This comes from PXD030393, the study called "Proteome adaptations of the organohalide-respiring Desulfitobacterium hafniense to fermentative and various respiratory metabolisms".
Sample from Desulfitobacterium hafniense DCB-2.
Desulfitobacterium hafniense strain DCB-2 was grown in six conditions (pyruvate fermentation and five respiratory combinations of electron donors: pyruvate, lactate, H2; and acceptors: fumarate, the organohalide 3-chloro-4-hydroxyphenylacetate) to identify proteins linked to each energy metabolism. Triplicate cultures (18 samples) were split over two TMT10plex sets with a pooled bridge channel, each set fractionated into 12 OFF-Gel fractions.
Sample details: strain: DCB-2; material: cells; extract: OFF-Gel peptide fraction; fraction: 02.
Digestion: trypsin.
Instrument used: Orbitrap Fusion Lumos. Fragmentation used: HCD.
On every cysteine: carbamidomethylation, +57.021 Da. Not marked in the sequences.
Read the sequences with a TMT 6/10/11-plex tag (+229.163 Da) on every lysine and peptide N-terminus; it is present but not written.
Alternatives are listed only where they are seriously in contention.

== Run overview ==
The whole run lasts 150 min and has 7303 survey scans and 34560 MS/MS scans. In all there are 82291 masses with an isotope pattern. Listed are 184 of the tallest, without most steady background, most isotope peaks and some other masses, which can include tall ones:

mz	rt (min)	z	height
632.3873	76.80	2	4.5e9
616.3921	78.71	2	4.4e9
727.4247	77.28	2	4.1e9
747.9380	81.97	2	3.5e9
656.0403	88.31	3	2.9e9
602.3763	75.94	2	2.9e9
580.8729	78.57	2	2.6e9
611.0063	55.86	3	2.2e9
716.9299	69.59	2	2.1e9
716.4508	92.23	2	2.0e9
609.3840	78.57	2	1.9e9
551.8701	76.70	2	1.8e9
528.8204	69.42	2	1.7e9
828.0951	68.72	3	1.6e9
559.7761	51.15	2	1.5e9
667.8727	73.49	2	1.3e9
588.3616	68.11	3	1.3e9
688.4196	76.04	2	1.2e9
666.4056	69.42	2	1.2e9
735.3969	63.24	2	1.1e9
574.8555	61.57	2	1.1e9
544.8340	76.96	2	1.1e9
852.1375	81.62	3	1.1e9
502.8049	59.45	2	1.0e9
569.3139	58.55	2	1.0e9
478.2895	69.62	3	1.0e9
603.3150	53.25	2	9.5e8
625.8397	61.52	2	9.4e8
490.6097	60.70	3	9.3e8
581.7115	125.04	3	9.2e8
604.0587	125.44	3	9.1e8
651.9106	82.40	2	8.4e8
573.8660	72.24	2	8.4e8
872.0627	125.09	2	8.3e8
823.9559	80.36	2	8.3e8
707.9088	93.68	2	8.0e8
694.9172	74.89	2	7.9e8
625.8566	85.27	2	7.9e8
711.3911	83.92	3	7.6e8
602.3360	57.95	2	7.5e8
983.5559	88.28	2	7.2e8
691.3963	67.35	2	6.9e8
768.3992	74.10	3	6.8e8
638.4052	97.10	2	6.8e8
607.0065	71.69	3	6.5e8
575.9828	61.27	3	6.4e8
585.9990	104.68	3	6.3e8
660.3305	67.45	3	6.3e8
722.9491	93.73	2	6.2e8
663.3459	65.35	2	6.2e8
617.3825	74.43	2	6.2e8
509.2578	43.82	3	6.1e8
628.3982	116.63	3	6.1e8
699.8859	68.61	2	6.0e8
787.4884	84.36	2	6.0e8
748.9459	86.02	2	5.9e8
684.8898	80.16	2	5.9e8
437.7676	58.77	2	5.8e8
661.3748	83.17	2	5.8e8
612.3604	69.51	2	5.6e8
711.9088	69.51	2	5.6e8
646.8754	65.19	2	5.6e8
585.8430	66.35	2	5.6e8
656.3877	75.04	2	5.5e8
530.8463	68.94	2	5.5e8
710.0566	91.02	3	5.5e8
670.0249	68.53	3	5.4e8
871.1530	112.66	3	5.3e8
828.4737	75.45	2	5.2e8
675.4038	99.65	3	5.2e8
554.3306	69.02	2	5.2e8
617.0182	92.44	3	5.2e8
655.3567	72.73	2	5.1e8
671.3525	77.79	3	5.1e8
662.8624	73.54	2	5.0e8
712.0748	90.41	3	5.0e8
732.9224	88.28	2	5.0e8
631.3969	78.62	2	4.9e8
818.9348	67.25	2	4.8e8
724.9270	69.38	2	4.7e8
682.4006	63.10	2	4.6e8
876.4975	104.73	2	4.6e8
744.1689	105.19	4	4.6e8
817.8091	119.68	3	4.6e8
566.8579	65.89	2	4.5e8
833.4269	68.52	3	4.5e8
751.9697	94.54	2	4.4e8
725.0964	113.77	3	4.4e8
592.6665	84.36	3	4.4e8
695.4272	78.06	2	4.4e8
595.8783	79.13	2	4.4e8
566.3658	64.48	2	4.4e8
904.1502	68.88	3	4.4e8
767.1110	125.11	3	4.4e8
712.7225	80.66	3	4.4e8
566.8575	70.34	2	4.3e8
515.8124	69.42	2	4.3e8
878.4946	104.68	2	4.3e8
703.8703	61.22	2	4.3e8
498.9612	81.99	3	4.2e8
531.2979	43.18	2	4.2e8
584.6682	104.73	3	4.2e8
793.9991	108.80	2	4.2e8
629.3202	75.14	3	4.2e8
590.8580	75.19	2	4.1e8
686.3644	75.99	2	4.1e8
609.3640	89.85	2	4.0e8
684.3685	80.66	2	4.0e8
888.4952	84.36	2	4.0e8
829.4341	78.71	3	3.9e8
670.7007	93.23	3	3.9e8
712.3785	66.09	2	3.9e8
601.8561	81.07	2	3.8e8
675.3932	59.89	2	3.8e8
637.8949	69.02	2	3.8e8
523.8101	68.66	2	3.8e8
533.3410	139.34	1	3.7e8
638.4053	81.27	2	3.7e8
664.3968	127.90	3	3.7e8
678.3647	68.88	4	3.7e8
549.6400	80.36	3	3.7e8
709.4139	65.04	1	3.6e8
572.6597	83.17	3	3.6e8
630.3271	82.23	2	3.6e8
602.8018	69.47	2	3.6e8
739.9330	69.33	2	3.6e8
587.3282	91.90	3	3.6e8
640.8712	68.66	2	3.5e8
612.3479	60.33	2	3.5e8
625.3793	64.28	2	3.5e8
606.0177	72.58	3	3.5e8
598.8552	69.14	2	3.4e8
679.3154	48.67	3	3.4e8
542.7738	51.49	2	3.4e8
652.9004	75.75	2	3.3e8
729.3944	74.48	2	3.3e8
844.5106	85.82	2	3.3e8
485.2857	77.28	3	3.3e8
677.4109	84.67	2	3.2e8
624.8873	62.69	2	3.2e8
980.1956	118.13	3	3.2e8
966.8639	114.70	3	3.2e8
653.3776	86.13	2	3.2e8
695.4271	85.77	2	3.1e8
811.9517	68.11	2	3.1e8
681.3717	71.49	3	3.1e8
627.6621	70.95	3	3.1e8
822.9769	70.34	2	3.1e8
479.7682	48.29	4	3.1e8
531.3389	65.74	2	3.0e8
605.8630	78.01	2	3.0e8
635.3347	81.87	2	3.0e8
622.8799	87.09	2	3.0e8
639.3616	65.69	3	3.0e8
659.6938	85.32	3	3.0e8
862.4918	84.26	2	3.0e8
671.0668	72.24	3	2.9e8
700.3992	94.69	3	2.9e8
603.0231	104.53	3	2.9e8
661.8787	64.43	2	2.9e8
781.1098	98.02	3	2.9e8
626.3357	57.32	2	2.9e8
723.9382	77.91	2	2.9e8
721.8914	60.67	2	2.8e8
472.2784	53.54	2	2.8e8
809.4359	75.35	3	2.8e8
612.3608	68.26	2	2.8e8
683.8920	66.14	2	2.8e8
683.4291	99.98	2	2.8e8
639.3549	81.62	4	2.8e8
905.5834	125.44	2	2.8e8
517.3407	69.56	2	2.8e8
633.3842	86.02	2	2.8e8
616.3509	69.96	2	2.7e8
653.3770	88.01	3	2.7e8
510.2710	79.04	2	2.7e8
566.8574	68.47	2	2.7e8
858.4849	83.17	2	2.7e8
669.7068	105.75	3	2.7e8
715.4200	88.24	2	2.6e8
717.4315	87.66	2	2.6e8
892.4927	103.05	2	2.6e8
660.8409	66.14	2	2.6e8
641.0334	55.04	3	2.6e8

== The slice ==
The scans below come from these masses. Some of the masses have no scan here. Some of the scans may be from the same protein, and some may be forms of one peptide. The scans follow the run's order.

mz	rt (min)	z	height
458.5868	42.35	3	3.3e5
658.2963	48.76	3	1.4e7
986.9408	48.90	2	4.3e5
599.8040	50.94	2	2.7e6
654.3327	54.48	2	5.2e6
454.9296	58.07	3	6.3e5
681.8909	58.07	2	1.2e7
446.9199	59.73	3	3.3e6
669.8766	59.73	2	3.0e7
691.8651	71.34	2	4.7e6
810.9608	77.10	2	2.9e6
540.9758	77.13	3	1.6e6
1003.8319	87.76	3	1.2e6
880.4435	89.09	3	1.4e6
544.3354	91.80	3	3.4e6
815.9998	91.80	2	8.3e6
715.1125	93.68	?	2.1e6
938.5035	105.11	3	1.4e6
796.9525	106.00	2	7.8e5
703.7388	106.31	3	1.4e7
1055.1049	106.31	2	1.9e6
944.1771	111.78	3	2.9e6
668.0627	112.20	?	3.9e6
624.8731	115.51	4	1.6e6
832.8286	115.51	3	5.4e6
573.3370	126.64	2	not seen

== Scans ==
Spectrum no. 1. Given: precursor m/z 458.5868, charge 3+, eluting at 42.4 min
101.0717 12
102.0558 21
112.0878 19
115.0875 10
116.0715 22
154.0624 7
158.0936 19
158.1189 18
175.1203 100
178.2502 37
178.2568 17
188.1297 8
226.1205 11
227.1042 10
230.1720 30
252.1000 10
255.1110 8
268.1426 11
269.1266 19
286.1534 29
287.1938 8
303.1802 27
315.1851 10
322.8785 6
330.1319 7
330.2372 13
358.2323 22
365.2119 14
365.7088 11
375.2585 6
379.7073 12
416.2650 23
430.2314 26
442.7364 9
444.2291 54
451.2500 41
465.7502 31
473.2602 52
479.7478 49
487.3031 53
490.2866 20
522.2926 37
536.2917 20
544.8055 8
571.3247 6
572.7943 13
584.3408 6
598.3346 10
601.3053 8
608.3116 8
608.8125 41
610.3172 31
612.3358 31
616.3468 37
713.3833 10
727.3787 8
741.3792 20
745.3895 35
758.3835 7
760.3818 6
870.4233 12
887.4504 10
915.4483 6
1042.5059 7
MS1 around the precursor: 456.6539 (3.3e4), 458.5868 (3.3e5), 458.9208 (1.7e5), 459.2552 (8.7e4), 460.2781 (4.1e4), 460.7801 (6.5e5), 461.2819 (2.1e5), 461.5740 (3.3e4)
Match: GADREEAIQR
Estimated probability: 99%
Protein: Biotin carboxylase (Dhaf_3507, B8FQ64)
Fragment assignments: imm. Q = 101.07, imm. E = 102.06, imm. R-NH3 = 112.09, y1-NH3 = 158.09, y1 = 175.12, cleaved tag = 230.17, y2-NH3 = 286.15, b1 = 287.19, y2 = 303.18, b4++ = 315.19, int EEA = 330.13, a2 = 330.24, b2 = 358.23, b5++ = 379.71, y3 = 416.27, y7-NH3++ = 442.74, b6++ = 444.23, y7++ = 451.25, b3 = 473.26, b7++ = 479.75, y4 = 487.30, b8++ = 536.29, y5-H2O = 598.33, b4-NH3 = 612.34, y5 = 616.35, y6-H2O = 727.38, b5-NH3 = 741.38, y6 = 745.39, b6-NH3 = 870.42, b6 = 887.45

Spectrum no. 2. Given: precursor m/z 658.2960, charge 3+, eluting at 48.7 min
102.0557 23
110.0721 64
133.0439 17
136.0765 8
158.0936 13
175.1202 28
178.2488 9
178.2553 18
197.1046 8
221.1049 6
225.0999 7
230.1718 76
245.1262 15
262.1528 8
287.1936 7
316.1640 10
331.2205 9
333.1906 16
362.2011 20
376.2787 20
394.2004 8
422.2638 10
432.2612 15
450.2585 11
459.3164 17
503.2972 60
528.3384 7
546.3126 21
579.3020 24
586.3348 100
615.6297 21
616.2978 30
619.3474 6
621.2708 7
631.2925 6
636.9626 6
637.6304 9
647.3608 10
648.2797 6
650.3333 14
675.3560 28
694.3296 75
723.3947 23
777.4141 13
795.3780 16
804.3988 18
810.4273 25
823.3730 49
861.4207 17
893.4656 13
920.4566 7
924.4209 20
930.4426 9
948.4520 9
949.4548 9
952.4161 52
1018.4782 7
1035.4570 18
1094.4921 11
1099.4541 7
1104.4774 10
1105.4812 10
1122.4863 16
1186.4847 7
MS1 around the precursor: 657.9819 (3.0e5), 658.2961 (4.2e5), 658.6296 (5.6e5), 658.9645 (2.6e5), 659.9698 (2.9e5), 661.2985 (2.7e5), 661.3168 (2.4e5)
Match: GYEDEEM(+15.99)SHM(+15.99)AVASR
Estimated probability: 99%
Protein: DNA binding domain protein, excisionase family (Dhaf_4561, B8FWR4)
Fragment assignments: imm. E = 102.06, imm. H = 110.07, imm. Y = 136.08, y1-NH3 = 158.09, y1 = 175.12, int SH-CO = 197.10, int SH = 225.10, cleaved tag = 230.17, y2-NH3 = 245.13, y2 = 262.15, b1 = 287.19, y3-NH3 = 316.16, y3 = 333.19, y7-CH4SO++ = 362.20, y7++ = 394.20, a2 = 422.26, y4 = 432.26, b2 = 450.26, y5 = 503.30, b3 = 579.30, y6-CH4SO = 586.33, prec-CH4SO+++ = 636.96, y6 = 650.33, b4 = 694.33, y7-CH4SO = 723.39, a5 = 795.38, y8-CH4SO = 810.43, b5 = 823.37, a6 = 924.42, b6 = 952.42, b7-CH4SO = 1035.46, b7 = 1099.45, b8-CH4SO = 1122.49, b8 = 1186.48

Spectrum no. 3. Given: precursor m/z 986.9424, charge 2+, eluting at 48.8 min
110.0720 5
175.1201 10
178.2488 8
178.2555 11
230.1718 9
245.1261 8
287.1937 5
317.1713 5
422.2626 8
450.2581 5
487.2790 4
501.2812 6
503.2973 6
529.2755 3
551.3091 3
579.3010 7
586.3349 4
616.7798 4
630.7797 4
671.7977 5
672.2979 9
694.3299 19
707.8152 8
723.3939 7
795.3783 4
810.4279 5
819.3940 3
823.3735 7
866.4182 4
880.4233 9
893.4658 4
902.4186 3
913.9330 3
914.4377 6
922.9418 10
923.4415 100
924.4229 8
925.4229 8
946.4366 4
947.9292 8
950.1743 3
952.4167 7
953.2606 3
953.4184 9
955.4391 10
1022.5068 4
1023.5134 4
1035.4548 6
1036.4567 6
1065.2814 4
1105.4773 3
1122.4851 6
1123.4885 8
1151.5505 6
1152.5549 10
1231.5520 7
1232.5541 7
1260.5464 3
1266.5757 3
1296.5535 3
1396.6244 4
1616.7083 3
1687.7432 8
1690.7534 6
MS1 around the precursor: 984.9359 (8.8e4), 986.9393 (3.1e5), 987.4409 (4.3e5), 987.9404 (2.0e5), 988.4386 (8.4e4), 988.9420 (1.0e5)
The same neutral mass as scan 2, at another charge and at about the same time. Shared peaks include that scan's b1, b2, b3, b4, b5, b6, y1 and y5.
Match: GYEDEEM(+15.99)SHM(+15.99)AVASR
Estimated probability: 99%
Protein: DNA binding domain protein, excisionase family (Dhaf_4561, B8FWR4)
Fragment assignments: imm. H = 110.07, y1 = 175.12, cleaved tag = 230.17, y2-NH3 = 245.13, b1 = 287.19, a2 = 422.26, b2 = 450.26, y5 = 503.30, a3 = 551.31, b3 = 579.30, y6-CH4SO = 586.33, b4 = 694.33, y7-CH4SO = 723.39, a5 = 795.38, y8-CH4SO = 810.43, b5 = 823.37, a6 = 924.42, a6 M+1 = 925.42, b6 = 952.42, b7-CH4SO = 1035.45, b7-CH4SO M+1 = 1036.46, b8-CH4SO = 1122.49, b8-CH4SO M+1 = 1123.49

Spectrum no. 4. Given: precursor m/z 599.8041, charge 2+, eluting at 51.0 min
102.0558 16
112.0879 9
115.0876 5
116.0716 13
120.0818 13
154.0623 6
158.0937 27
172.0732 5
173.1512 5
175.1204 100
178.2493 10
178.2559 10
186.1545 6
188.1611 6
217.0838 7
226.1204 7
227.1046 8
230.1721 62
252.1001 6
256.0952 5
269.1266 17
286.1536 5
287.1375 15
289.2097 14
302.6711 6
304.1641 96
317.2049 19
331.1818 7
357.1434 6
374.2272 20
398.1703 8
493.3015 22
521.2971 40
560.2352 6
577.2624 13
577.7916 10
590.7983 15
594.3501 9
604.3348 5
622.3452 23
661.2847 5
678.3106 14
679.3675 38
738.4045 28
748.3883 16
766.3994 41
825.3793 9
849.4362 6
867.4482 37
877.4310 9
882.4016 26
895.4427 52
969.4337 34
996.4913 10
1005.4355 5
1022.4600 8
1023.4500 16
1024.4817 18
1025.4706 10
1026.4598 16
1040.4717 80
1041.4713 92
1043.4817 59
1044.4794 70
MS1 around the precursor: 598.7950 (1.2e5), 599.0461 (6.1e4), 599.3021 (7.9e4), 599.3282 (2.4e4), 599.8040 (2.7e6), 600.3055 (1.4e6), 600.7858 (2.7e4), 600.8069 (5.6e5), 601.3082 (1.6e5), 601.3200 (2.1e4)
Match: SGFTGSEER
Estimated probability: 99%
Protein: DNA binding domain protein, excisionase family (Dhaf_4561, B8FWR4)
Fragment assignments: imm. E = 102.06, imm. R-NH3 = 112.09, imm. F = 120.08, y1-NH3 = 158.09, y1 = 175.12, int SE = 217.08, cleaved tag = 230.17, y2-H2O = 286.15, y2-NH3 = 287.14, a1 = 289.21, y2 = 304.16, b1 = 317.20, b2 = 374.23, a3 = 493.30, b3 = 521.30, y5-NH3 = 560.24, y5 = 577.26, prec-H2O++ = 590.80, a4 = 594.35, b4-H2O = 604.33, b4 = 622.35, y6-NH3 = 661.28, y6 = 678.31, b5 = 679.37, a6 = 738.40, b6-H2O = 748.39, b6 = 766.40, y7 = 825.38, a7 = 867.45, b7-H2O = 877.43, y8 = 882.40, b7 = 895.44, a8 = 996.49, b8 = 1024.48

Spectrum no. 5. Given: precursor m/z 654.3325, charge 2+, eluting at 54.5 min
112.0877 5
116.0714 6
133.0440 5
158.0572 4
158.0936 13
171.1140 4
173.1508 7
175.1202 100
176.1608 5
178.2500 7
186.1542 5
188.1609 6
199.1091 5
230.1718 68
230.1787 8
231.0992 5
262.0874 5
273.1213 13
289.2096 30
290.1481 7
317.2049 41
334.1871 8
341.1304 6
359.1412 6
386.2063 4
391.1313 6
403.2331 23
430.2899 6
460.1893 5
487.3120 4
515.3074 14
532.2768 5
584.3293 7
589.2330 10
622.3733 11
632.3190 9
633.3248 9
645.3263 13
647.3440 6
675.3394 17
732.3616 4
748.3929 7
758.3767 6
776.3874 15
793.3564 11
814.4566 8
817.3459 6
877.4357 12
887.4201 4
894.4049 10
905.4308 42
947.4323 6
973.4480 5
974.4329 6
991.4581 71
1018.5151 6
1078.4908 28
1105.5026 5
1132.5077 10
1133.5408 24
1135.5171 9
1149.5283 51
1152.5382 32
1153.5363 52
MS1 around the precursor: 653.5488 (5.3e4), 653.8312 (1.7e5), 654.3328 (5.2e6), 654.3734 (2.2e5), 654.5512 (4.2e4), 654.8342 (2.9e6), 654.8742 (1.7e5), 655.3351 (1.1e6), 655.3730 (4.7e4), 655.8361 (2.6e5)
Match: SPTCTEIDR
Estimated probability: 99%
Protein: inorganic diphosphatase (Dhaf_1515, B8FP42)
Fragment assignments: imm. R-NH3 = 112.09, imm. C(cam) = 133.04, y1-NH3 = 158.09, int PT-CO = 171.11, y1 = 175.12, int PT = 199.11, cleaved tag = 230.17, int TE = 231.10, int TC = 262.09, y2-NH3 = 273.12, a1 = 289.21, y2 = 290.15, b1 = 317.20, int PTC-H2O = 341.13, int PTC = 359.14, y3-NH3 = 386.21, int CTE = 391.13, y3 = 403.23, int PTCT = 460.19, a3 = 487.31, b3 = 515.31, y4 = 532.28, int PTCTE = 589.23, y5 = 633.32, prec-H2O++ = 645.33, a4 = 647.34, b4 = 675.34, a5 = 748.39, b5-H2O = 758.38, b5 = 776.39, y6 = 793.36, a6 = 877.44, b6-H2O = 887.42, y7 = 894.40, b6 = 905.43, y8-H2O = 973.45, y8-NH3 = 974.43, y8 = 991.46, b7 = 1018.52, b8 = 1133.54

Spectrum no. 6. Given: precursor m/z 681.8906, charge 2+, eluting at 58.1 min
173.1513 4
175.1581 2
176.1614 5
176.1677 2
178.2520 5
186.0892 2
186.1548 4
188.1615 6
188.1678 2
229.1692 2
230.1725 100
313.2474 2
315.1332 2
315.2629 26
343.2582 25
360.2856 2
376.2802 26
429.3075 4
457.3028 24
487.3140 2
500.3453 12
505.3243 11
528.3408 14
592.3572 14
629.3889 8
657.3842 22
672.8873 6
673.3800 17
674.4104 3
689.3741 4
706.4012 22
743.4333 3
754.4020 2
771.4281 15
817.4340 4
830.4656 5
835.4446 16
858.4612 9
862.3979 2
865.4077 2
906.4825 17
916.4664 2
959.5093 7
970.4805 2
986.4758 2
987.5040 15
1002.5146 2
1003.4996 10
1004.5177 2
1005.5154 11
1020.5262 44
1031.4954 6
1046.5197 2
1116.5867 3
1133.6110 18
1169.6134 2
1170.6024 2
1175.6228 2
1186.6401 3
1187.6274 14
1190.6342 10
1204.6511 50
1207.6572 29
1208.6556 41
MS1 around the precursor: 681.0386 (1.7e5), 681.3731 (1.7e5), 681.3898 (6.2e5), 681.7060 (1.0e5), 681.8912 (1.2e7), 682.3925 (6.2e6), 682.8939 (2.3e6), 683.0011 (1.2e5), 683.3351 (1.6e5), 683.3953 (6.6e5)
Match: INAENSEK
Estimated probability: 99%
Protein: Biotin carboxylase (Dhaf_3507, B8FQ64)
Fragment assignments: int NA = 186.09, cleaved tag = 230.17, int NAE = 315.13, a1 = 315.26, b1 = 343.26, y1 = 376.28, a2 = 429.31, b2 = 457.30, y2-H2O = 487.31, a3 = 500.35, y2 = 505.32, b3 = 528.34, y3 = 592.36, a4 = 629.39, b4 = 657.38, prec-H2O++ = 672.89, prec-NH3++ = 673.38, y4-NH3 = 689.37, y4 = 706.40, a5 = 743.43, b5-NH3 = 754.40, b5 = 771.43, y5-H2O = 817.43, a6 = 830.47, y5 = 835.44, b6 = 858.46, y6 = 906.48, a7 = 959.51, b7-NH3 = 970.48, b7 = 987.50, y7-H2O = 1002.51, y7-NH3 = 1003.50, y7 = 1020.53

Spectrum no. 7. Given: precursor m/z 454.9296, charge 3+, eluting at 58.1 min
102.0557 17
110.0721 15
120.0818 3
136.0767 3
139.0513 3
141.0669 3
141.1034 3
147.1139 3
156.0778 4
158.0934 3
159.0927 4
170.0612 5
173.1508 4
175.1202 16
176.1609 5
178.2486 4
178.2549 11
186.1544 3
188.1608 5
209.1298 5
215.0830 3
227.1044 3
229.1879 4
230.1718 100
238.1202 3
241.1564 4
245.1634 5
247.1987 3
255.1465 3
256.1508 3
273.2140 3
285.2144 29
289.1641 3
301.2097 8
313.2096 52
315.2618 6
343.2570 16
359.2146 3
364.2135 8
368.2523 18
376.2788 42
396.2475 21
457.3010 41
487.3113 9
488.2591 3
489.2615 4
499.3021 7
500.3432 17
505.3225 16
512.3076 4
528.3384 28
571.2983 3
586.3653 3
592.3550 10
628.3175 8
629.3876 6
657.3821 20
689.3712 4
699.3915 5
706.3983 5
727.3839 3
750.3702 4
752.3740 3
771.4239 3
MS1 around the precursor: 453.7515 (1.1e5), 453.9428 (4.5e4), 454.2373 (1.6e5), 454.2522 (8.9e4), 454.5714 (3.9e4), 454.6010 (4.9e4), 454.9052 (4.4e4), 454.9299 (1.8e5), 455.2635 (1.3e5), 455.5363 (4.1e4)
Same neutral mass as scan 6, at another charge and at about the same time. Shared peaks include that scan's b2, b3, b4, b5, y1, y2, y3 and y4.
Match: INAENSEK
Estimated probability: 99%
Protein: Biotin carboxylase (Dhaf_3507, B8FQ64)
Fragment assignments: imm. E = 102.06, cleaved tag = 230.17, a1 = 315.26, b1 = 343.26, y1 = 376.28, b2 = 457.30, y2-H2O = 487.31, a3 = 500.34, y2 = 505.32, b3 = 528.34, y3 = 592.36, a4 = 629.39, b4 = 657.38, y4-NH3 = 689.37, y4 = 706.40, b5 = 771.42

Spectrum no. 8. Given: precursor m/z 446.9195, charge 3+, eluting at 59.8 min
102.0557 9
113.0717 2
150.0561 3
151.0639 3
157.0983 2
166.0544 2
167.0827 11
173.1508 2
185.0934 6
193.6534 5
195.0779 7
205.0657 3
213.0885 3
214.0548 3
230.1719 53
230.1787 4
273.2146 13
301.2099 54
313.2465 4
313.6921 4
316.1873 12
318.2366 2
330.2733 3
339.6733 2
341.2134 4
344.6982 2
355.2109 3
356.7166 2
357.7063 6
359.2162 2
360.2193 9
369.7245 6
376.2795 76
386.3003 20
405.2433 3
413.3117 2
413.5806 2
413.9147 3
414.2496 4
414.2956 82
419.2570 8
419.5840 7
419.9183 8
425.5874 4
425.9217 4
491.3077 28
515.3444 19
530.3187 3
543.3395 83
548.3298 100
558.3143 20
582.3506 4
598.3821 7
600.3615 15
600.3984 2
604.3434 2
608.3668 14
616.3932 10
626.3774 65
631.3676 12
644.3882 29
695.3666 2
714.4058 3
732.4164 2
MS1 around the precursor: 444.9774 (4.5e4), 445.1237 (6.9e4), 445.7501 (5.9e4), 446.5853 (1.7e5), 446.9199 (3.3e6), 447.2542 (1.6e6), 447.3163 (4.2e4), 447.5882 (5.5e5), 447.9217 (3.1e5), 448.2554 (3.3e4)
Match: AIETM(+15.99)GDK
Estimated probability: 99%
Protein: Biotin carboxylase (Dhaf_3507, B8FQ64)
Fragment assignments: imm. E = 102.06, int M(+15.99)G = 205.07, cleaved tag = 230.17, a1 = 273.21, b1 = 301.21, y4-NH3++ = 339.67, y1 = 376.28, a2 = 386.30, b2 = 414.30, prec-CH4SO+++ = 425.59, prec-CH4SO+++ M+1 = 425.92, y2 = 491.31, a3 = 515.34, y3-H2O = 530.32, b3 = 543.34, y3 = 548.33, a4 = 616.39, b4-H2O = 626.38, y4-CH4SO = 631.37, b4 = 644.39, y4 = 695.37, y5-CH4SO = 732.42

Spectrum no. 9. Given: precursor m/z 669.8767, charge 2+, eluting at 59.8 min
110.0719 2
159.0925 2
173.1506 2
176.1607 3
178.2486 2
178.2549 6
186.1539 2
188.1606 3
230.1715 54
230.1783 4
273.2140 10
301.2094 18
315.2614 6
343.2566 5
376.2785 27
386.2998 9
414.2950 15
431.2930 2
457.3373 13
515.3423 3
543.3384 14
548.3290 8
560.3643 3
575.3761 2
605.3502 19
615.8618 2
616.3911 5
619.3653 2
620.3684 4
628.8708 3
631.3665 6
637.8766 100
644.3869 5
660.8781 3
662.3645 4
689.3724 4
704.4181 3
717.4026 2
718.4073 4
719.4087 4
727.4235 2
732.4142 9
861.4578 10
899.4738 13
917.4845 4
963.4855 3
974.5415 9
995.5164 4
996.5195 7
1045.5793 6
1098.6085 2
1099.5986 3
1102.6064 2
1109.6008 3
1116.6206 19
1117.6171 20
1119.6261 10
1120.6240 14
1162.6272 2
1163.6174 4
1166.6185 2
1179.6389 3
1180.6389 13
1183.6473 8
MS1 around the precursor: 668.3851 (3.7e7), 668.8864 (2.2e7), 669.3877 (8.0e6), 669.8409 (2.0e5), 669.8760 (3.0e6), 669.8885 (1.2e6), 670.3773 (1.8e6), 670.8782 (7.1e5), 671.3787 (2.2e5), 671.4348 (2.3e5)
The same neutral mass as scan 8, in a different charge state and at about the same time. The peaks in common include scan 8's b1, b2, b3, b4, y1 and y3.
Match: AIETM(+15.99)GDK
Estimated probability: 99%
Protein: Biotin carboxylase (Dhaf_3507, B8FQ64)
Fragment assignments: cleaved tag = 230.17, a1 = 273.21, b1 = 301.21, y1 = 376.28, a2 = 386.30, b2 = 414.30, a3 = 515.34, b3 = 543.34, y3 = 548.33, a4 = 616.39, y4-CH4SO = 631.37, prec-CH4SO++ = 637.88, b4 = 644.39, b5-CH4SO = 727.42, y5-CH4SO = 732.41, y6-CH4SO = 861.46, b7-CH4SO = 899.47, y7-CH4SO = 974.54

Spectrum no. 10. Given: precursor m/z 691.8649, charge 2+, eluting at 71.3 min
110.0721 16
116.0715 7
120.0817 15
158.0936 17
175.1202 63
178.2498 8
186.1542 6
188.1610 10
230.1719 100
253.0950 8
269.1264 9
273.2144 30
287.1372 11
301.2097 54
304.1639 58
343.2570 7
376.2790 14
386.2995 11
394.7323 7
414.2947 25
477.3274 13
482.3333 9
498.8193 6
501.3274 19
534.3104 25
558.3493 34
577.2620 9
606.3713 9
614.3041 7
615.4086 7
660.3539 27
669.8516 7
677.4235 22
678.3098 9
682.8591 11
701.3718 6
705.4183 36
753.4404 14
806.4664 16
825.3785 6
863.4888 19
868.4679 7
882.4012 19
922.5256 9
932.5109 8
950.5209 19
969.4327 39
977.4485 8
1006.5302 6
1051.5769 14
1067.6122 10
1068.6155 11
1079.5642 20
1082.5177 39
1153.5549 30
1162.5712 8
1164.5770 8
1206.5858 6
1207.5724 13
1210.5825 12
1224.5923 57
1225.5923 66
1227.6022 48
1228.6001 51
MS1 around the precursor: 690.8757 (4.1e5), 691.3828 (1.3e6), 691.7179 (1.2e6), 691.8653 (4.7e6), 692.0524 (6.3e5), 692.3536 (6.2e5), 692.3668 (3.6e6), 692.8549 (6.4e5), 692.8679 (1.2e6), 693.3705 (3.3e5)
Compared with scan 4, this peptide measures about 184.12 Da heavier. The peaks in common include scan 4's y1, y2, y5, y6, y7 and y8. Shifted by that mass: scan 4's b1 to 501.33 (b3 here), b2 to 558.35 (b4 here), b3 to 705.42 (b5 here), b4 to 806.47 (b6 here), b5 to 863.49 (b7 here).
Match: ALSGFTGSEER
Estimated probability: 99%
Protein: DNA binding domain protein, excisionase family (Dhaf_4561, B8FWR4)
Fragment assignments: imm. F = 120.08, y1-NH3 = 158.09, y1 = 175.12, cleaved tag = 230.17, a1 = 273.21, y2-NH3 = 287.14, b1 = 301.21, y2 = 304.16, a2 = 386.30, b2 = 414.29, b3 = 501.33, b4 = 558.35, y5 = 577.26, a5 = 677.42, y6 = 678.31, prec-H2O++ = 682.86, b5 = 705.42, b6 = 806.47, y7 = 825.38, b7 = 863.49, y8 = 882.40, a8 = 922.53, b8-H2O = 932.51, b8 = 950.52, y9 = 969.43, b9 = 1079.56, y10 = 1082.52

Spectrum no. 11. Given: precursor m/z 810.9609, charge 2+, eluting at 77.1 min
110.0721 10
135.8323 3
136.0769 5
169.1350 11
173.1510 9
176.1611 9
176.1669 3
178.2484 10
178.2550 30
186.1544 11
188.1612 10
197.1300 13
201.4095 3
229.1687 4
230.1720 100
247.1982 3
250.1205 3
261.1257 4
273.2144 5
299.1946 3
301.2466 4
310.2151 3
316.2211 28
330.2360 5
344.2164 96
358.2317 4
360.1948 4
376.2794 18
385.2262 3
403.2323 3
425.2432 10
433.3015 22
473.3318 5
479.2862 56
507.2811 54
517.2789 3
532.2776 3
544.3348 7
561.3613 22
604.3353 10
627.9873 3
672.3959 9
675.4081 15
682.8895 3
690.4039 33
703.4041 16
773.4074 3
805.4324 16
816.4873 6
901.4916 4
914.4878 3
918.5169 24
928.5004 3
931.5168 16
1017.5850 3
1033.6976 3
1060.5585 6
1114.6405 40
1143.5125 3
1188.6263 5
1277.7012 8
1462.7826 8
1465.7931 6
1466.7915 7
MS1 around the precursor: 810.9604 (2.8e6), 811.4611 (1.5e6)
Match: NYPVLDEQGK
Estimated probability: 99%
Protein: inorganic diphosphatase (Dhaf_1515, B8FP42)
Fragment assignments: imm. Y = 136.08, int PV-CO = 169.14, int PV = 197.13, cleaved tag = 230.17, int YP = 261.13, int PVL = 310.22, a1 = 316.22, b1 = 344.22, int YPV = 360.19, y1 = 376.28, int PVLD = 425.24, y2 = 433.30, a2 = 479.29, b2 = 507.28, y3-NH3 = 544.33, y3 = 561.36, b3 = 604.34, y4-H2O = 672.40, a4 = 675.41, y4 = 690.40, b4 = 703.40, y5 = 805.43, b5 = 816.49, y6-NH3 = 901.49, b6-NH3 = 914.49, y6 = 918.52, b6 = 931.52, y7 = 1017.59, b7 = 1060.56, y8 = 1114.64, b8 = 1188.63, y9 = 1277.70

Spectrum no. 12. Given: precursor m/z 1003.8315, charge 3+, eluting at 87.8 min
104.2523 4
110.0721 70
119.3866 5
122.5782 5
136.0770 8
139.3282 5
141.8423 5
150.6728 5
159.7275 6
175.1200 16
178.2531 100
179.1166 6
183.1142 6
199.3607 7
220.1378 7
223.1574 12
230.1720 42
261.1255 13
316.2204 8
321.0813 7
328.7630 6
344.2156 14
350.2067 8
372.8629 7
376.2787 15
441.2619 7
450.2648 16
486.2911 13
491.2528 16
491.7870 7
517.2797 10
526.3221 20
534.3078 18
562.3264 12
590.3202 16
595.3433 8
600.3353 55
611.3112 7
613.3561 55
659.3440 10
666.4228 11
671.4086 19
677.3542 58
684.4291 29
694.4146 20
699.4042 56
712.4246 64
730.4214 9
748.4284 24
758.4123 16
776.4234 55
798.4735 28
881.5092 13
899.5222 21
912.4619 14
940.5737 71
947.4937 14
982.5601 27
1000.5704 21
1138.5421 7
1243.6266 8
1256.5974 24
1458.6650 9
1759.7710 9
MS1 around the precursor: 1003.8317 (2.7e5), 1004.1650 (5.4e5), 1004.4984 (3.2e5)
Match: GQANVVTTHLWDSDTNEYNTPYVR
Estimated probability: 99%
Protein: DNA binding domain protein, excisionase family (Dhaf_4561, B8FWR4)
Fragment assignments: imm. H = 110.07, imm. Y = 136.08, y1 = 175.12, cleaved tag = 230.17, b3 = 486.29, y4-NH3 = 517.28, y4 = 534.31, b4 = 600.34, a5 = 671.41, b5 = 699.40, b12++ = 776.42, b6 = 798.47, b7-H2O = 881.51, b7 = 899.52, y7 = 912.46, b8-H2O = 982.56, b8 = 1000.57, y10 = 1256.60, y12 = 1458.67, y14 = 1759.77

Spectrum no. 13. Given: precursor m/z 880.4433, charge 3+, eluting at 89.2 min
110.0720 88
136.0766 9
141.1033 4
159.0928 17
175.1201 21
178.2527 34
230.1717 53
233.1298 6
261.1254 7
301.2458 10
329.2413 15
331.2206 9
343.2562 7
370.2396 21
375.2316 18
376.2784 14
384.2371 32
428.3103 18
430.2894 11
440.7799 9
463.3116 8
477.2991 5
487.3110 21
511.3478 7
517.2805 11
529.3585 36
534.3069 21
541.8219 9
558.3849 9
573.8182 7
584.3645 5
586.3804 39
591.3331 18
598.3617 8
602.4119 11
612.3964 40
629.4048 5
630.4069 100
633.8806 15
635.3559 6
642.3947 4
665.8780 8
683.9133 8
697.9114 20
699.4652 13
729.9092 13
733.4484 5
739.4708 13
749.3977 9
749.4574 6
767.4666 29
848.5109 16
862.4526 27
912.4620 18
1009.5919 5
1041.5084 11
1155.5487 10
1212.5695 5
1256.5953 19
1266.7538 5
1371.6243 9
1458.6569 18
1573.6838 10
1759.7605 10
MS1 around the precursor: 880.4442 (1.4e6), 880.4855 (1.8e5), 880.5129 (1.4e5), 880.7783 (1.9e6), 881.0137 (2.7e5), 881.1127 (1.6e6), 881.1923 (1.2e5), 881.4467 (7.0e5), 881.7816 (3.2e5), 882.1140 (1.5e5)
Relative to scan 12, this peptide measures about 370.16 Da lighter. The peaks in common include scan 12's y1, y4, y7, y10, y12 and y14. Moved by the same mass, divided by the ion's charge: that scan's b5 to 329.24 (b1 here), b6 to 428.31 (b2 here), b7 to 529.36 (b3 here), b8 to 630.41 (b4 here), b12++ to 591.33 (b8++ here).
Match: VVTTHLWDSDTNEYNTPYVR
Estimated probability: 99%
Protein: DNA binding domain protein, excisionase family (Dhaf_4561, B8FWR4)
Fragment assignments: imm. H = 110.07, imm. Y = 136.08, imm. W = 159.09, y1 = 175.12, cleaved tag = 230.17, int PY-CO = 233.13, int PY = 261.13, a1 = 301.25, b1 = 329.24, b5-H2O++ = 375.23, b5++ = 384.24, b2 = 428.31, b6++ = 440.78, b3-H2O = 511.35, y4-NH3 = 517.28, b3 = 529.36, y4 = 534.31, b8++ = 591.33, a4 = 602.41, b4-H2O = 612.40, b4 = 630.41, y5 = 635.36, a5 = 739.47, y6 = 749.40, b5-H2O = 749.46, b5 = 767.47, y7 = 912.46, y8 = 1041.51, y9 = 1155.55, y10 = 1256.60, y11 = 1371.62, y12 = 1458.66, y13 = 1573.68, y14 = 1759.76

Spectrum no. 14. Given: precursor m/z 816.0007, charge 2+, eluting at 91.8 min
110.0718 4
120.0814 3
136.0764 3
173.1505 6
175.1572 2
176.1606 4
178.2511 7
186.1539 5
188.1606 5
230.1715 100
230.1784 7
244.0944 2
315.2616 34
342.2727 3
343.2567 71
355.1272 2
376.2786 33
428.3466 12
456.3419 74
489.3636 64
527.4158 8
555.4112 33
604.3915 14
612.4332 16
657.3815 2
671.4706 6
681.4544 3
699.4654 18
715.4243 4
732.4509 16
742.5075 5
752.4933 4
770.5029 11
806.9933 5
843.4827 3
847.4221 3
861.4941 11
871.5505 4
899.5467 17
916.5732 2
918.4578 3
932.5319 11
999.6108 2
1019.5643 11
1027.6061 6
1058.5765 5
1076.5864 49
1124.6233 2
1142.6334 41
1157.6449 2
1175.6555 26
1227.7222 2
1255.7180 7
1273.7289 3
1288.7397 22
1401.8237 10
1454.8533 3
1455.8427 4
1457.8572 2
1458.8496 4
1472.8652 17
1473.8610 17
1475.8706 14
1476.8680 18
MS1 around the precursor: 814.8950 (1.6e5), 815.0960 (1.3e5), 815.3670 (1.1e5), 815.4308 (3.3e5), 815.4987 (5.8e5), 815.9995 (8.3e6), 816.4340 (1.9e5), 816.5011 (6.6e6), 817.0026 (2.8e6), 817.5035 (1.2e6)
Match: LLVGSAEQDLK
Estimated probability: 99%
Protein: inorganic diphosphatase (Dhaf_1515, B8FP42)
Fragment assignments: cleaved tag = 230.17, int QD = 244.09, a1 = 315.26, b1 = 343.26, y1 = 376.28, a2 = 428.35, b2 = 456.34, y2 = 489.36, a3 = 527.42, b3 = 555.41, y3 = 604.39, b4 = 612.43, a5 = 671.47, b5-H2O = 681.45, b5 = 699.47, y4-NH3 = 715.42, y4 = 732.45, a6 = 742.51, b6-H2O = 752.49, b6 = 770.50, prec-H2O++ = 806.99, y5-H2O = 843.48, y5 = 861.49, a7 = 871.55, b7 = 899.55, y6 = 932.53, a8 = 999.61, y7 = 1019.56, b8 = 1027.61, y8-H2O = 1058.58, y8 = 1076.59, b9-H2O = 1124.62, b9 = 1142.63, y9-H2O = 1157.64, y9 = 1175.66, a10 = 1227.72, b10 = 1255.72, y10 = 1288.74

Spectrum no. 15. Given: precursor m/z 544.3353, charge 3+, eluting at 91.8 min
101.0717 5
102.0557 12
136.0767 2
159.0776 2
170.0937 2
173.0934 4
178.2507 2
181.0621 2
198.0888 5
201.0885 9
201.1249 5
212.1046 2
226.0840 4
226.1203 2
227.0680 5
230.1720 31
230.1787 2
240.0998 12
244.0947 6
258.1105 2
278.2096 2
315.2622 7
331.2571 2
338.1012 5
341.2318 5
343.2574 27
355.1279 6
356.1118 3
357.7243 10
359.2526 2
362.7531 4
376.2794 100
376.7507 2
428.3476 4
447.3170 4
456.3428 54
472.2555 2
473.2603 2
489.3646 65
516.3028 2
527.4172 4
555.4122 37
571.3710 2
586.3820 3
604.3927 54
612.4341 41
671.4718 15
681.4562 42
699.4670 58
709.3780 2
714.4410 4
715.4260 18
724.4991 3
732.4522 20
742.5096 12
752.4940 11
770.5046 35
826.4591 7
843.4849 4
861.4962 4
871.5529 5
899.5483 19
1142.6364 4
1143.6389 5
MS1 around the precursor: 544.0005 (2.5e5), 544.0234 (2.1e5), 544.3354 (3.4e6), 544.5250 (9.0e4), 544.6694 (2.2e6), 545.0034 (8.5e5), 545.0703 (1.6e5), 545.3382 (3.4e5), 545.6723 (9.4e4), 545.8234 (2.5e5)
The same neutral mass as scan 14, at another charge and at about the same time. Shared peaks include that scan's b6, b7, b9, y1, y2, y3, y4 and y5.
Match: LLVGSAEQDLK
Estimated probability: 99%
Protein: inorganic diphosphatase (Dhaf_1515, B8FP42)
Fragment assignments: imm. Q = 101.07, imm. E = 102.06, int SA = 159.08, int AE-CO = 173.09, int AE = 201.09, cleaved tag = 230.17, int EQ-H2O = 240.10, int QD = 244.09, int EQ = 258.11, a1 = 315.26, b1 = 343.26, y4-H2O++ = 357.72, y1-NH3 = 359.25, y1 = 376.28, a2 = 428.35, b2 = 456.34, y2 = 489.36, a3 = 527.42, b3 = 555.41, y3-H2O = 586.38, y3 = 604.39, b4 = 612.43, a5 = 671.47, b5-H2O = 681.46, b5 = 699.47, y4-H2O = 714.44, y4-NH3 = 715.43, y4 = 732.45, a6 = 742.51, b6-H2O = 752.49, b6 = 770.50, y5-H2O = 843.48, y5 = 861.50, a7 = 871.55, b7 = 899.55, b9 = 1142.64, b9 M+1 = 1143.64

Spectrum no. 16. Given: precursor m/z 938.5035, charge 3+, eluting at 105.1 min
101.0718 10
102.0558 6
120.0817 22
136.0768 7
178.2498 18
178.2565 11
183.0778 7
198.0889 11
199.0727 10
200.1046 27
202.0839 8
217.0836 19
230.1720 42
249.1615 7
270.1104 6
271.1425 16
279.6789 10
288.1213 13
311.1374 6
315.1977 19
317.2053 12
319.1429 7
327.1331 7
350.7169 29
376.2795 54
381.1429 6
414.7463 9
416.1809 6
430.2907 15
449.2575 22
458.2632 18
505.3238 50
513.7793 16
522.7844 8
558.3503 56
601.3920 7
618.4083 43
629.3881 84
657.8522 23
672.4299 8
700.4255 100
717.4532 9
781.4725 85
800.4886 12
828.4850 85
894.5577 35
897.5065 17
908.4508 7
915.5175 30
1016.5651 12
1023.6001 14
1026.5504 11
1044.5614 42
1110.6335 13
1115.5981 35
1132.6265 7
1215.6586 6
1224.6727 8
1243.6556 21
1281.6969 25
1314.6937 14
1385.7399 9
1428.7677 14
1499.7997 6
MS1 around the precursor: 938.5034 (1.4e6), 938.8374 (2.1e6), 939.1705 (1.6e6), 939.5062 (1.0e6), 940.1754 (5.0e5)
Match: SIQAAQSEAQAAFGNSEIYLEK
Estimated probability: 99%
Protein: Biotin carboxylase (Dhaf_3507, B8FQ64)
Fragment assignments: imm. Q = 101.07, imm. E = 102.06, imm. F = 120.08, imm. Y = 136.08, int SE-H2O = 199.07, int QA = 200.10, int NS = 202.08, int SE = 217.08, cleaved tag = 230.17, int SEA-H2O = 270.11, int QAA = 271.14, int SEA = 288.12, b1 = 317.21, int FGN = 319.14, y1 = 376.28, int AQSE = 416.18, b2 = 430.29, y2 = 505.32, b3 = 558.35, a4 = 601.39, y3 = 618.41, b4 = 629.39, a5 = 672.43, b5 = 700.43, y4 = 781.47, a6 = 800.49, b6 = 828.49, y5 = 894.56, b7-H2O = 897.51, b7 = 915.52, a8 = 1016.57, y6 = 1023.60, b8-H2O = 1026.55, b8 = 1044.56, y7 = 1110.63, b9 = 1115.60, a10 = 1215.66, y8 = 1224.67, b10 = 1243.66, y9 = 1281.70, b11 = 1314.69, b12 = 1385.74, y10 = 1428.77, y11 = 1499.80

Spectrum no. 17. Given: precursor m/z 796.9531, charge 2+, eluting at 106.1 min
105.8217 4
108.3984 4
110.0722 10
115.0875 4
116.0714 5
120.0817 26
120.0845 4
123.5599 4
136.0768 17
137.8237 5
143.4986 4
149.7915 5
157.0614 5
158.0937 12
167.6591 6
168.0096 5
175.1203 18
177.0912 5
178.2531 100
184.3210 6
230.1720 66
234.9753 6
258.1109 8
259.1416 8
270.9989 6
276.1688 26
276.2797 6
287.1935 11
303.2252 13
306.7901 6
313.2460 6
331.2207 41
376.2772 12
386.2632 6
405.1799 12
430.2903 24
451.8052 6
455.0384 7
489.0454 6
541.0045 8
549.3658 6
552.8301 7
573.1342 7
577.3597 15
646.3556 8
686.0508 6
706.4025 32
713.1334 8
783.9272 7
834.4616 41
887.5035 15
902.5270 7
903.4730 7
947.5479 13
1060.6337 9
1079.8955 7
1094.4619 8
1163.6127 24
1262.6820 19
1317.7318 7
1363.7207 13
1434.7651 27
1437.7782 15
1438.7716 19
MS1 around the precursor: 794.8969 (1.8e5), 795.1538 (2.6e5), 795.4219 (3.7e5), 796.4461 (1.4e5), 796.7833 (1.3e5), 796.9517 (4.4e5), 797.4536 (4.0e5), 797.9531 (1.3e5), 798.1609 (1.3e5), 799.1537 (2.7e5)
Match: TVFEQILGAETR
Estimated probability: 99%
Protein: Transcriptional regulator, TetR family (Dhaf_2179, B8FSK2)
Fragment assignments: imm. F = 120.08, y1-NH3 = 158.09, y1 = 175.12, cleaved tag = 230.17, int EQ = 258.11, y2-NH3 = 259.14, y2 = 276.17, a1 = 303.23, b1 = 331.22, int FEQ = 405.18, b2 = 430.29, a3 = 549.37, b3 = 577.36, y6 = 646.36, b4 = 706.40, b5 = 834.46, y8 = 887.50, b6 = 947.55, b7 = 1060.63, y10 = 1163.61, y11 = 1262.68, b10 = 1317.73

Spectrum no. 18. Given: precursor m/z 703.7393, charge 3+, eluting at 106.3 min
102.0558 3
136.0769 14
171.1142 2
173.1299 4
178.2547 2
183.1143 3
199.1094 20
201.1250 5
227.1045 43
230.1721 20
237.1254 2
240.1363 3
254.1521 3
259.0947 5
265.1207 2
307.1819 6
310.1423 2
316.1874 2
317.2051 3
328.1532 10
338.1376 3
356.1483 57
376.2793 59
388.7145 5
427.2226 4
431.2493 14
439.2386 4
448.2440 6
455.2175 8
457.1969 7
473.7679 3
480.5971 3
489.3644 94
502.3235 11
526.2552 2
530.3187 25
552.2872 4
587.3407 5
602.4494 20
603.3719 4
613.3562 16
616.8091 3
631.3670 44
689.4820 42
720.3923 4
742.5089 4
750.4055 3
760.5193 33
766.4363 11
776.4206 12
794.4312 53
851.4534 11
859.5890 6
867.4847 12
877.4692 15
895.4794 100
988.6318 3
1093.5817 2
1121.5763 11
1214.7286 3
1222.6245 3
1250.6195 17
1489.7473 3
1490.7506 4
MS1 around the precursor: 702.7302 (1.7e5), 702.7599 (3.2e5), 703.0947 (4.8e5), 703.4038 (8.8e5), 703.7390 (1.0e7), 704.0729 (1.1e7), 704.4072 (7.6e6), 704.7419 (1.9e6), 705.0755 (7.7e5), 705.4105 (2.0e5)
Match: SNVTYTPEEVASILK
Estimated probability: 99%
Protein: DNA binding domain protein, excisionase family (Dhaf_4561, B8FWR4)
Fragment assignments: imm. E = 102.06, imm. Y = 136.08, int VA = 171.11, int VT-CO = 173.13, int VT-H2O = 183.11, int TP = 199.11, int VT = 201.13, int PE = 227.10, cleaved tag = 230.17, int TY-CO = 237.13, int EE = 259.09, int TY = 265.12, int TPE-H2O = 310.14, b1 = 317.21, int TPE = 328.15, int PEE-H2O = 338.14, int PEE = 356.15, y1 = 376.28, b2 = 431.25, int PEEV = 455.22, int TPEE = 457.20, y2 = 489.36, a3 = 502.32, int PEEVA = 526.26, b3 = 530.32, y3 = 602.45, a4 = 603.37, b4-H2O = 613.36, b4 = 631.37, y4 = 689.48, y5-H2O = 742.51, y5 = 760.52, a5 = 766.44, b5-H2O = 776.42, b5 = 794.43, y6 = 859.59, a6 = 867.48, b6-H2O = 877.47, b6 = 895.48, y7 = 988.63, a8 = 1093.58, b8 = 1121.58, y9 = 1214.73, a9 = 1222.62, b9 = 1250.62, b12-H2O = 1489.75, b12-H2O M+1 = 1490.75

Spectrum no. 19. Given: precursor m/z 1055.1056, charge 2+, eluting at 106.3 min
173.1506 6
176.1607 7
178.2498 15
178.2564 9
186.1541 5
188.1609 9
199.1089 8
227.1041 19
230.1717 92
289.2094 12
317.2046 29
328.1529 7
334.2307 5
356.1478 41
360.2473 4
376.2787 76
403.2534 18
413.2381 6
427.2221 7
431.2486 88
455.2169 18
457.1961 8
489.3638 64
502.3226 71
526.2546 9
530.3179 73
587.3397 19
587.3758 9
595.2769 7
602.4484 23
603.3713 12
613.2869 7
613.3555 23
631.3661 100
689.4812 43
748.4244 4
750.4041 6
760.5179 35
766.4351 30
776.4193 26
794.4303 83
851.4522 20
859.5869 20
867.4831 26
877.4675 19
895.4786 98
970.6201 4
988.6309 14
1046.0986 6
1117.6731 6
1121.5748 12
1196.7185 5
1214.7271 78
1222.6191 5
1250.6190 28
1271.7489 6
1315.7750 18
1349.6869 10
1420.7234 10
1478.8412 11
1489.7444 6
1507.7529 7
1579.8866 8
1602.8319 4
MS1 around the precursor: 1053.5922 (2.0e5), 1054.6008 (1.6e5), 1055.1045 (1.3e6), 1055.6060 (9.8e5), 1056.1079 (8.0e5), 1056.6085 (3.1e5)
The same neutral mass as scan 18, in a different charge state and at about the same time. Recurring here: that scan's y1, y2, y3, y4, y5, y6, y7 and y9.
Match: SNVTYTPEEVASILK
Estimated probability: 99%
Protein: DNA binding domain protein, excisionase family (Dhaf_4561, B8FWR4)
Fragment assignments: int TP = 199.11, int PE = 227.10, cleaved tag = 230.17, a1 = 289.21, b1 = 317.20, int TPE = 328.15, int PEE = 356.15, y1 = 376.28, a2 = 403.25, b2-H2O = 413.24, b2 = 431.25, int PEEV = 455.22, int TPEE = 457.20, y2 = 489.36, a3 = 502.32, int PEEVA = 526.25, b3 = 530.32, y3 = 602.45, a4 = 603.37, int PEEVAS = 613.29, b4-H2O = 613.36, b4 = 631.37, y4 = 689.48, y5 = 760.52, a5 = 766.44, b5-H2O = 776.42, b5 = 794.43, y6 = 859.59, a6 = 867.48, b6-H2O = 877.47, b6 = 895.48, y7-H2O = 970.62, y7 = 988.63, prec-H2O++ = 1046.10, y8 = 1117.67, b8 = 1121.57, y9-H2O = 1196.72, y9 = 1214.73, a9 = 1222.62, b9 = 1250.62, y10 = 1315.78, b10 = 1349.69, b11 = 1420.72, y11 = 1478.84, b12-H2O = 1489.74, b12 = 1507.75, y12 = 1579.89, b13-H2O = 1602.83

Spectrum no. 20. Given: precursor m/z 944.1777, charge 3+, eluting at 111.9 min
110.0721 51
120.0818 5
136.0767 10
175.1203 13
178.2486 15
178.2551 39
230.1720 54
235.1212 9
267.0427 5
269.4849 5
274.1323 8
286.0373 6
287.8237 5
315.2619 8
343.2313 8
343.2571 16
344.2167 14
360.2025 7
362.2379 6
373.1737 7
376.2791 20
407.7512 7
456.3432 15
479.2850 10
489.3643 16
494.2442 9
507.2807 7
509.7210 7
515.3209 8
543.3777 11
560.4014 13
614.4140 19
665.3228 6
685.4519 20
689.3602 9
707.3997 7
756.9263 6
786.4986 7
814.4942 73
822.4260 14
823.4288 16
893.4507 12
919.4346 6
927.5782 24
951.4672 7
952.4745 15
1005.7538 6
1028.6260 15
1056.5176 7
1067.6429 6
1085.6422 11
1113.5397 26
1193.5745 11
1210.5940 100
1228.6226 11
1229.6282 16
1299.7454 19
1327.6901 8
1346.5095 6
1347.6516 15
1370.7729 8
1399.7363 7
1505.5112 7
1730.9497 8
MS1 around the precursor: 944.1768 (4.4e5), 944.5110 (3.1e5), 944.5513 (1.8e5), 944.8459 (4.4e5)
Match: IISAAELTGVDAIHPGYGFLSENAR
Estimated probability: 99%
Protein: Biotin carboxylase (Dhaf_3507, B8FQ64)
Fragment assignments: imm. H = 110.07, imm. F = 120.08, imm. Y = 136.08, y1 = 175.12, cleaved tag = 230.17, int HP = 235.12, a1 = 315.26, b1 = 343.26, y3 = 360.20, int TGVD = 373.17, b2 = 456.34, b3 = 543.38, b4 = 614.41, y12-H2O++ = 665.32, b5 = 685.45, y6 = 689.36, a6 = 786.50, b6 = 814.49, y8 = 893.45, b7 = 927.58, y18++ = 952.47, b8 = 1028.63, y9 = 1056.52, b9-H2O = 1067.64, b9 = 1085.64, y10 = 1113.54, y11-NH3 = 1193.57, y11 = 1210.59, b11 = 1299.75, y12 = 1347.65, b12 = 1370.77

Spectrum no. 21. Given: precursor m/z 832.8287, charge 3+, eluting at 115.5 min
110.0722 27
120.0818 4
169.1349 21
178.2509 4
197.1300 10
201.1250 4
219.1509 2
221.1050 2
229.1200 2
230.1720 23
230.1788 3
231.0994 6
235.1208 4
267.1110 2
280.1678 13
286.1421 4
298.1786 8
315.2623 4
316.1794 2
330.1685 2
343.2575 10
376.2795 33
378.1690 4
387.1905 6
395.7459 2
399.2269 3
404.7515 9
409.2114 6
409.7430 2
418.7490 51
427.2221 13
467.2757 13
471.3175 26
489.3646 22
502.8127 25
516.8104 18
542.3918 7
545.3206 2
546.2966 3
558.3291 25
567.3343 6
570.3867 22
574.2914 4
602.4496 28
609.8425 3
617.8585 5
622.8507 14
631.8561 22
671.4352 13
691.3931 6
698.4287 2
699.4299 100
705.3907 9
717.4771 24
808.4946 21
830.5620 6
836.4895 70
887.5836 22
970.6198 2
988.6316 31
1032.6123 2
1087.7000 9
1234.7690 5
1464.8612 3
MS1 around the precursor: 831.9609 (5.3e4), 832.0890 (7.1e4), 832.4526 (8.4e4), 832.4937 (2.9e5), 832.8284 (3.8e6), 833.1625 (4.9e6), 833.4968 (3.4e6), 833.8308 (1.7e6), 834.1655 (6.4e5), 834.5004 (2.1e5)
Match: IQVEHPVTEFVTGIDLLK
Estimated probability: 99%
Protein: Biotin carboxylase (Dhaf_3507, B8FQ64)
Fragment assignments: imm. H = 110.07, imm. F = 120.08, int PV-CO = 169.13, int PV = 197.13, int VT = 201.13, int VE = 229.12, cleaved tag = 230.17, int TE = 231.10, int HP = 235.12, int EH = 267.11, int PVT-H2O = 280.17, int GID = 286.14, int PVT = 298.18, a1 = 315.26, int VTE = 330.17, b1 = 343.26, y1 = 376.28, int TEF = 378.17, int TGID = 387.19, int GIDL = 399.23, b5-H2O++ = 409.74, b5++ = 418.75, int PVTE = 427.22, b6++ = 467.28, b2 = 471.32, y2 = 489.36, b7++ = 516.81, a3 = 542.39, b8-H2O++ = 558.33, b8++ = 567.33, b3 = 570.39, int PVTEF = 574.29, y3 = 602.45, b9-H2O++ = 622.85, b9++ = 631.86, a4 = 671.44, b4 = 699.43, b10++ = 705.39, y4 = 717.48, a5 = 808.49, y5 = 830.56, b5 = 836.49, y6 = 887.58, y7-H2O = 970.62, y7 = 988.63, b7 = 1032.61, y8 = 1087.70, y9 = 1234.77, y11 = 1464.86

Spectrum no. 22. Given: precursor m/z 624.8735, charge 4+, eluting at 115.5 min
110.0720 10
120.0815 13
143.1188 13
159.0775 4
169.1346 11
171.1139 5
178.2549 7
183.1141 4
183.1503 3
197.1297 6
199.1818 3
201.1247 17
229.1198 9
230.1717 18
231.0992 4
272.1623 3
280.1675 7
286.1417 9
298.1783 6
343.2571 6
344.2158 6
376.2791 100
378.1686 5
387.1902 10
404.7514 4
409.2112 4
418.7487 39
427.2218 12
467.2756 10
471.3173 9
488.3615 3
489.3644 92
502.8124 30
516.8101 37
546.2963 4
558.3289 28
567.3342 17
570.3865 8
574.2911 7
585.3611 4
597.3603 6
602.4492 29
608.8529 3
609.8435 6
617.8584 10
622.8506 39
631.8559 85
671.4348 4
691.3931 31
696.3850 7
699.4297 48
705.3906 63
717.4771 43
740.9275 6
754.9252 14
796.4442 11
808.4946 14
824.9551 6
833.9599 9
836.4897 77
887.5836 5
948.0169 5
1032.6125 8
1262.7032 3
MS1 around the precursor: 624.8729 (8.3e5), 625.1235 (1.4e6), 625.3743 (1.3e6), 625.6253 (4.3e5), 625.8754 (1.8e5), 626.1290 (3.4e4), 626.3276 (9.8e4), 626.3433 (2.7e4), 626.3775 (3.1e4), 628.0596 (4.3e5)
Same neutral mass as scan 21, in a different charge state and at about the same time. Recurring here: that scan's b8++, b9++, b10++, y1, y2, y3, y4 and y6.
Match: IQVEHPVTEFVTGIDLLK
Estimated probability: 99%
Protein: Biotin carboxylase (Dhaf_3507, B8FQ64)
Fragment assignments: imm. H = 110.07, imm. F = 120.08, int GI-CO = 143.12, int TG = 159.08, int PV-CO = 169.13, int GI = 171.11, int VT-H2O = 183.11, int PV = 197.13, int VT = 201.12, int VE = 229.12, cleaved tag = 230.17, int TE = 231.10, int TGI = 272.16, int PVT-H2O = 280.17, int GID = 286.14, int PVT = 298.18, b1 = 343.26, y1 = 376.28, int TEF = 378.17, int TGID = 387.19, b5++ = 418.75, int PVTE = 427.22, b6++ = 467.28, b2 = 471.32, y2 = 489.36, b7++ = 516.81, b8-H2O++ = 558.33, b8++ = 567.33, b3 = 570.39, int PVTEF = 574.29, y3 = 602.45, b9-H2O++ = 622.85, b9++ = 631.86, a4 = 671.43, b10-H2O++ = 696.39, b4 = 699.43, b10++ = 705.39, y4 = 717.48, b11++ = 754.93, b12-H2O++ = 796.44, a5 = 808.49, b13-H2O++ = 824.96, b13++ = 833.96, b5 = 836.49, y6 = 887.58, b15++ = 948.02, b7 = 1032.61, b9 = 1262.70

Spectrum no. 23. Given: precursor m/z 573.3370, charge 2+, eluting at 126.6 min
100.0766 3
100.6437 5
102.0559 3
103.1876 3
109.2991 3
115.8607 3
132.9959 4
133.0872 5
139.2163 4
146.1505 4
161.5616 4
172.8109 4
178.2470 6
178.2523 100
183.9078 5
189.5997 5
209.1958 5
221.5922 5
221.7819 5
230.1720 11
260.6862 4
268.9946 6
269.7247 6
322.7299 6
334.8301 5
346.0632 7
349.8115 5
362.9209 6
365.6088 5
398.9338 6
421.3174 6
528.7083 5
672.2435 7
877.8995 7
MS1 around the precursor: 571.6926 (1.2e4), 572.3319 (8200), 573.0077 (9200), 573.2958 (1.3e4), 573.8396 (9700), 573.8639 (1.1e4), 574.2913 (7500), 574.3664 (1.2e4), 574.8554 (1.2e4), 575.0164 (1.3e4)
Match: unidentified

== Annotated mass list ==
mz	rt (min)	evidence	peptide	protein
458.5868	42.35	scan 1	GADREEAIQR	Biotin carboxylase (B8FQ64)
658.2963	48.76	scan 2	GYEDEEM(+15.99)SHM(+15.99)AVASR	DNA binding domain protein, excisionase family (B8FWR4)
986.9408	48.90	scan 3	GYEDEEM(+15.99)SHM(+15.99)AVASR	DNA binding domain protein, excisionase family (B8FWR4)
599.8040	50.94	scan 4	SGFTGSEER	DNA binding domain protein, excisionase family (B8FWR4)
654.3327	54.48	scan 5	SPTCTEIDR	inorganic diphosphatase (B8FP42)
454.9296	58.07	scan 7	INAENSEK	Biotin carboxylase (B8FQ64)
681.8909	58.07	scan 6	INAENSEK	Biotin carboxylase (B8FQ64)
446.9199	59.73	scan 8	AIETM(+15.99)GDK	Biotin carboxylase (B8FQ64)
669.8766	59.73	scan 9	AIETM(+15.99)GDK	Biotin carboxylase (B8FQ64)
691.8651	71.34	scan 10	ALSGFTGSEER	DNA binding domain protein, excisionase family (B8FWR4)
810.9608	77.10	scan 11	NYPVLDEQGK	inorganic diphosphatase (B8FP42)
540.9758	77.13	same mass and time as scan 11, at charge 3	NYPVLDEQGK	inorganic diphosphatase (B8FP42)
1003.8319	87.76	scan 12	GQANVVTTHLWDSDTNEYNTPYVR	DNA binding domain protein, excisionase family (B8FWR4)
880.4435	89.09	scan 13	VVTTHLWDSDTNEYNTPYVR	DNA binding domain protein, excisionase family (B8FWR4)
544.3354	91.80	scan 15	LLVGSAEQDLK	inorganic diphosphatase (B8FP42)
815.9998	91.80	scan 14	LLVGSAEQDLK	inorganic diphosphatase (B8FP42)
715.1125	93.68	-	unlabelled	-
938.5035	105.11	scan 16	SIQAAQSEAQAAFGNSEIYLEK	Biotin carboxylase (B8FQ64)
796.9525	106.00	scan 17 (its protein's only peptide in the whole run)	TVFEQILGAETR	Transcriptional regulator, TetR family (B8FSK2) (rests on one peptide)
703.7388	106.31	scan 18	SNVTYTPEEVASILK	DNA binding domain protein, excisionase family (B8FWR4)
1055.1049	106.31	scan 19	SNVTYTPEEVASILK	DNA binding domain protein, excisionase family (B8FWR4)
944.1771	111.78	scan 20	IISAAELTGVDAIHPGYGFLSENAR	Biotin carboxylase (B8FQ64)
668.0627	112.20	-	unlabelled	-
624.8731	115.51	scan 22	IQVEHPVTEFVTGIDLLK	Biotin carboxylase (B8FQ64)
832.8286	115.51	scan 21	IQVEHPVTEFVTGIDLLK	Biotin carboxylase (B8FQ64)
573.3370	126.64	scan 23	unlabelled	-

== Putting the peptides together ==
- Scans 1, 6, 7, 8, 9, 16, 20, 21 and 22: 6 peptides of Biotin carboxylase (Dhaf_3507, B8FQ64). These scans cover residues 66-90, 109-116, 180-201, 293-310, 339-346 and 393-402 of its 448 residues.
- Scans 2, 3, 4, 10, 12, 13, 18 and 19: 6 peptides of DNA binding domain protein, excisionase family (Dhaf_4561, B8FWR4). These scans cover residues 2-16, 75-85, 146-169 and 241-255 of its 335 residues.
- Scans 5, 11, 14 and 15: 3 peptides of inorganic diphosphatase (Dhaf_1515, B8FP42). These scans cover residues 151-161, 279-288 and 390-398 of its 544 residues.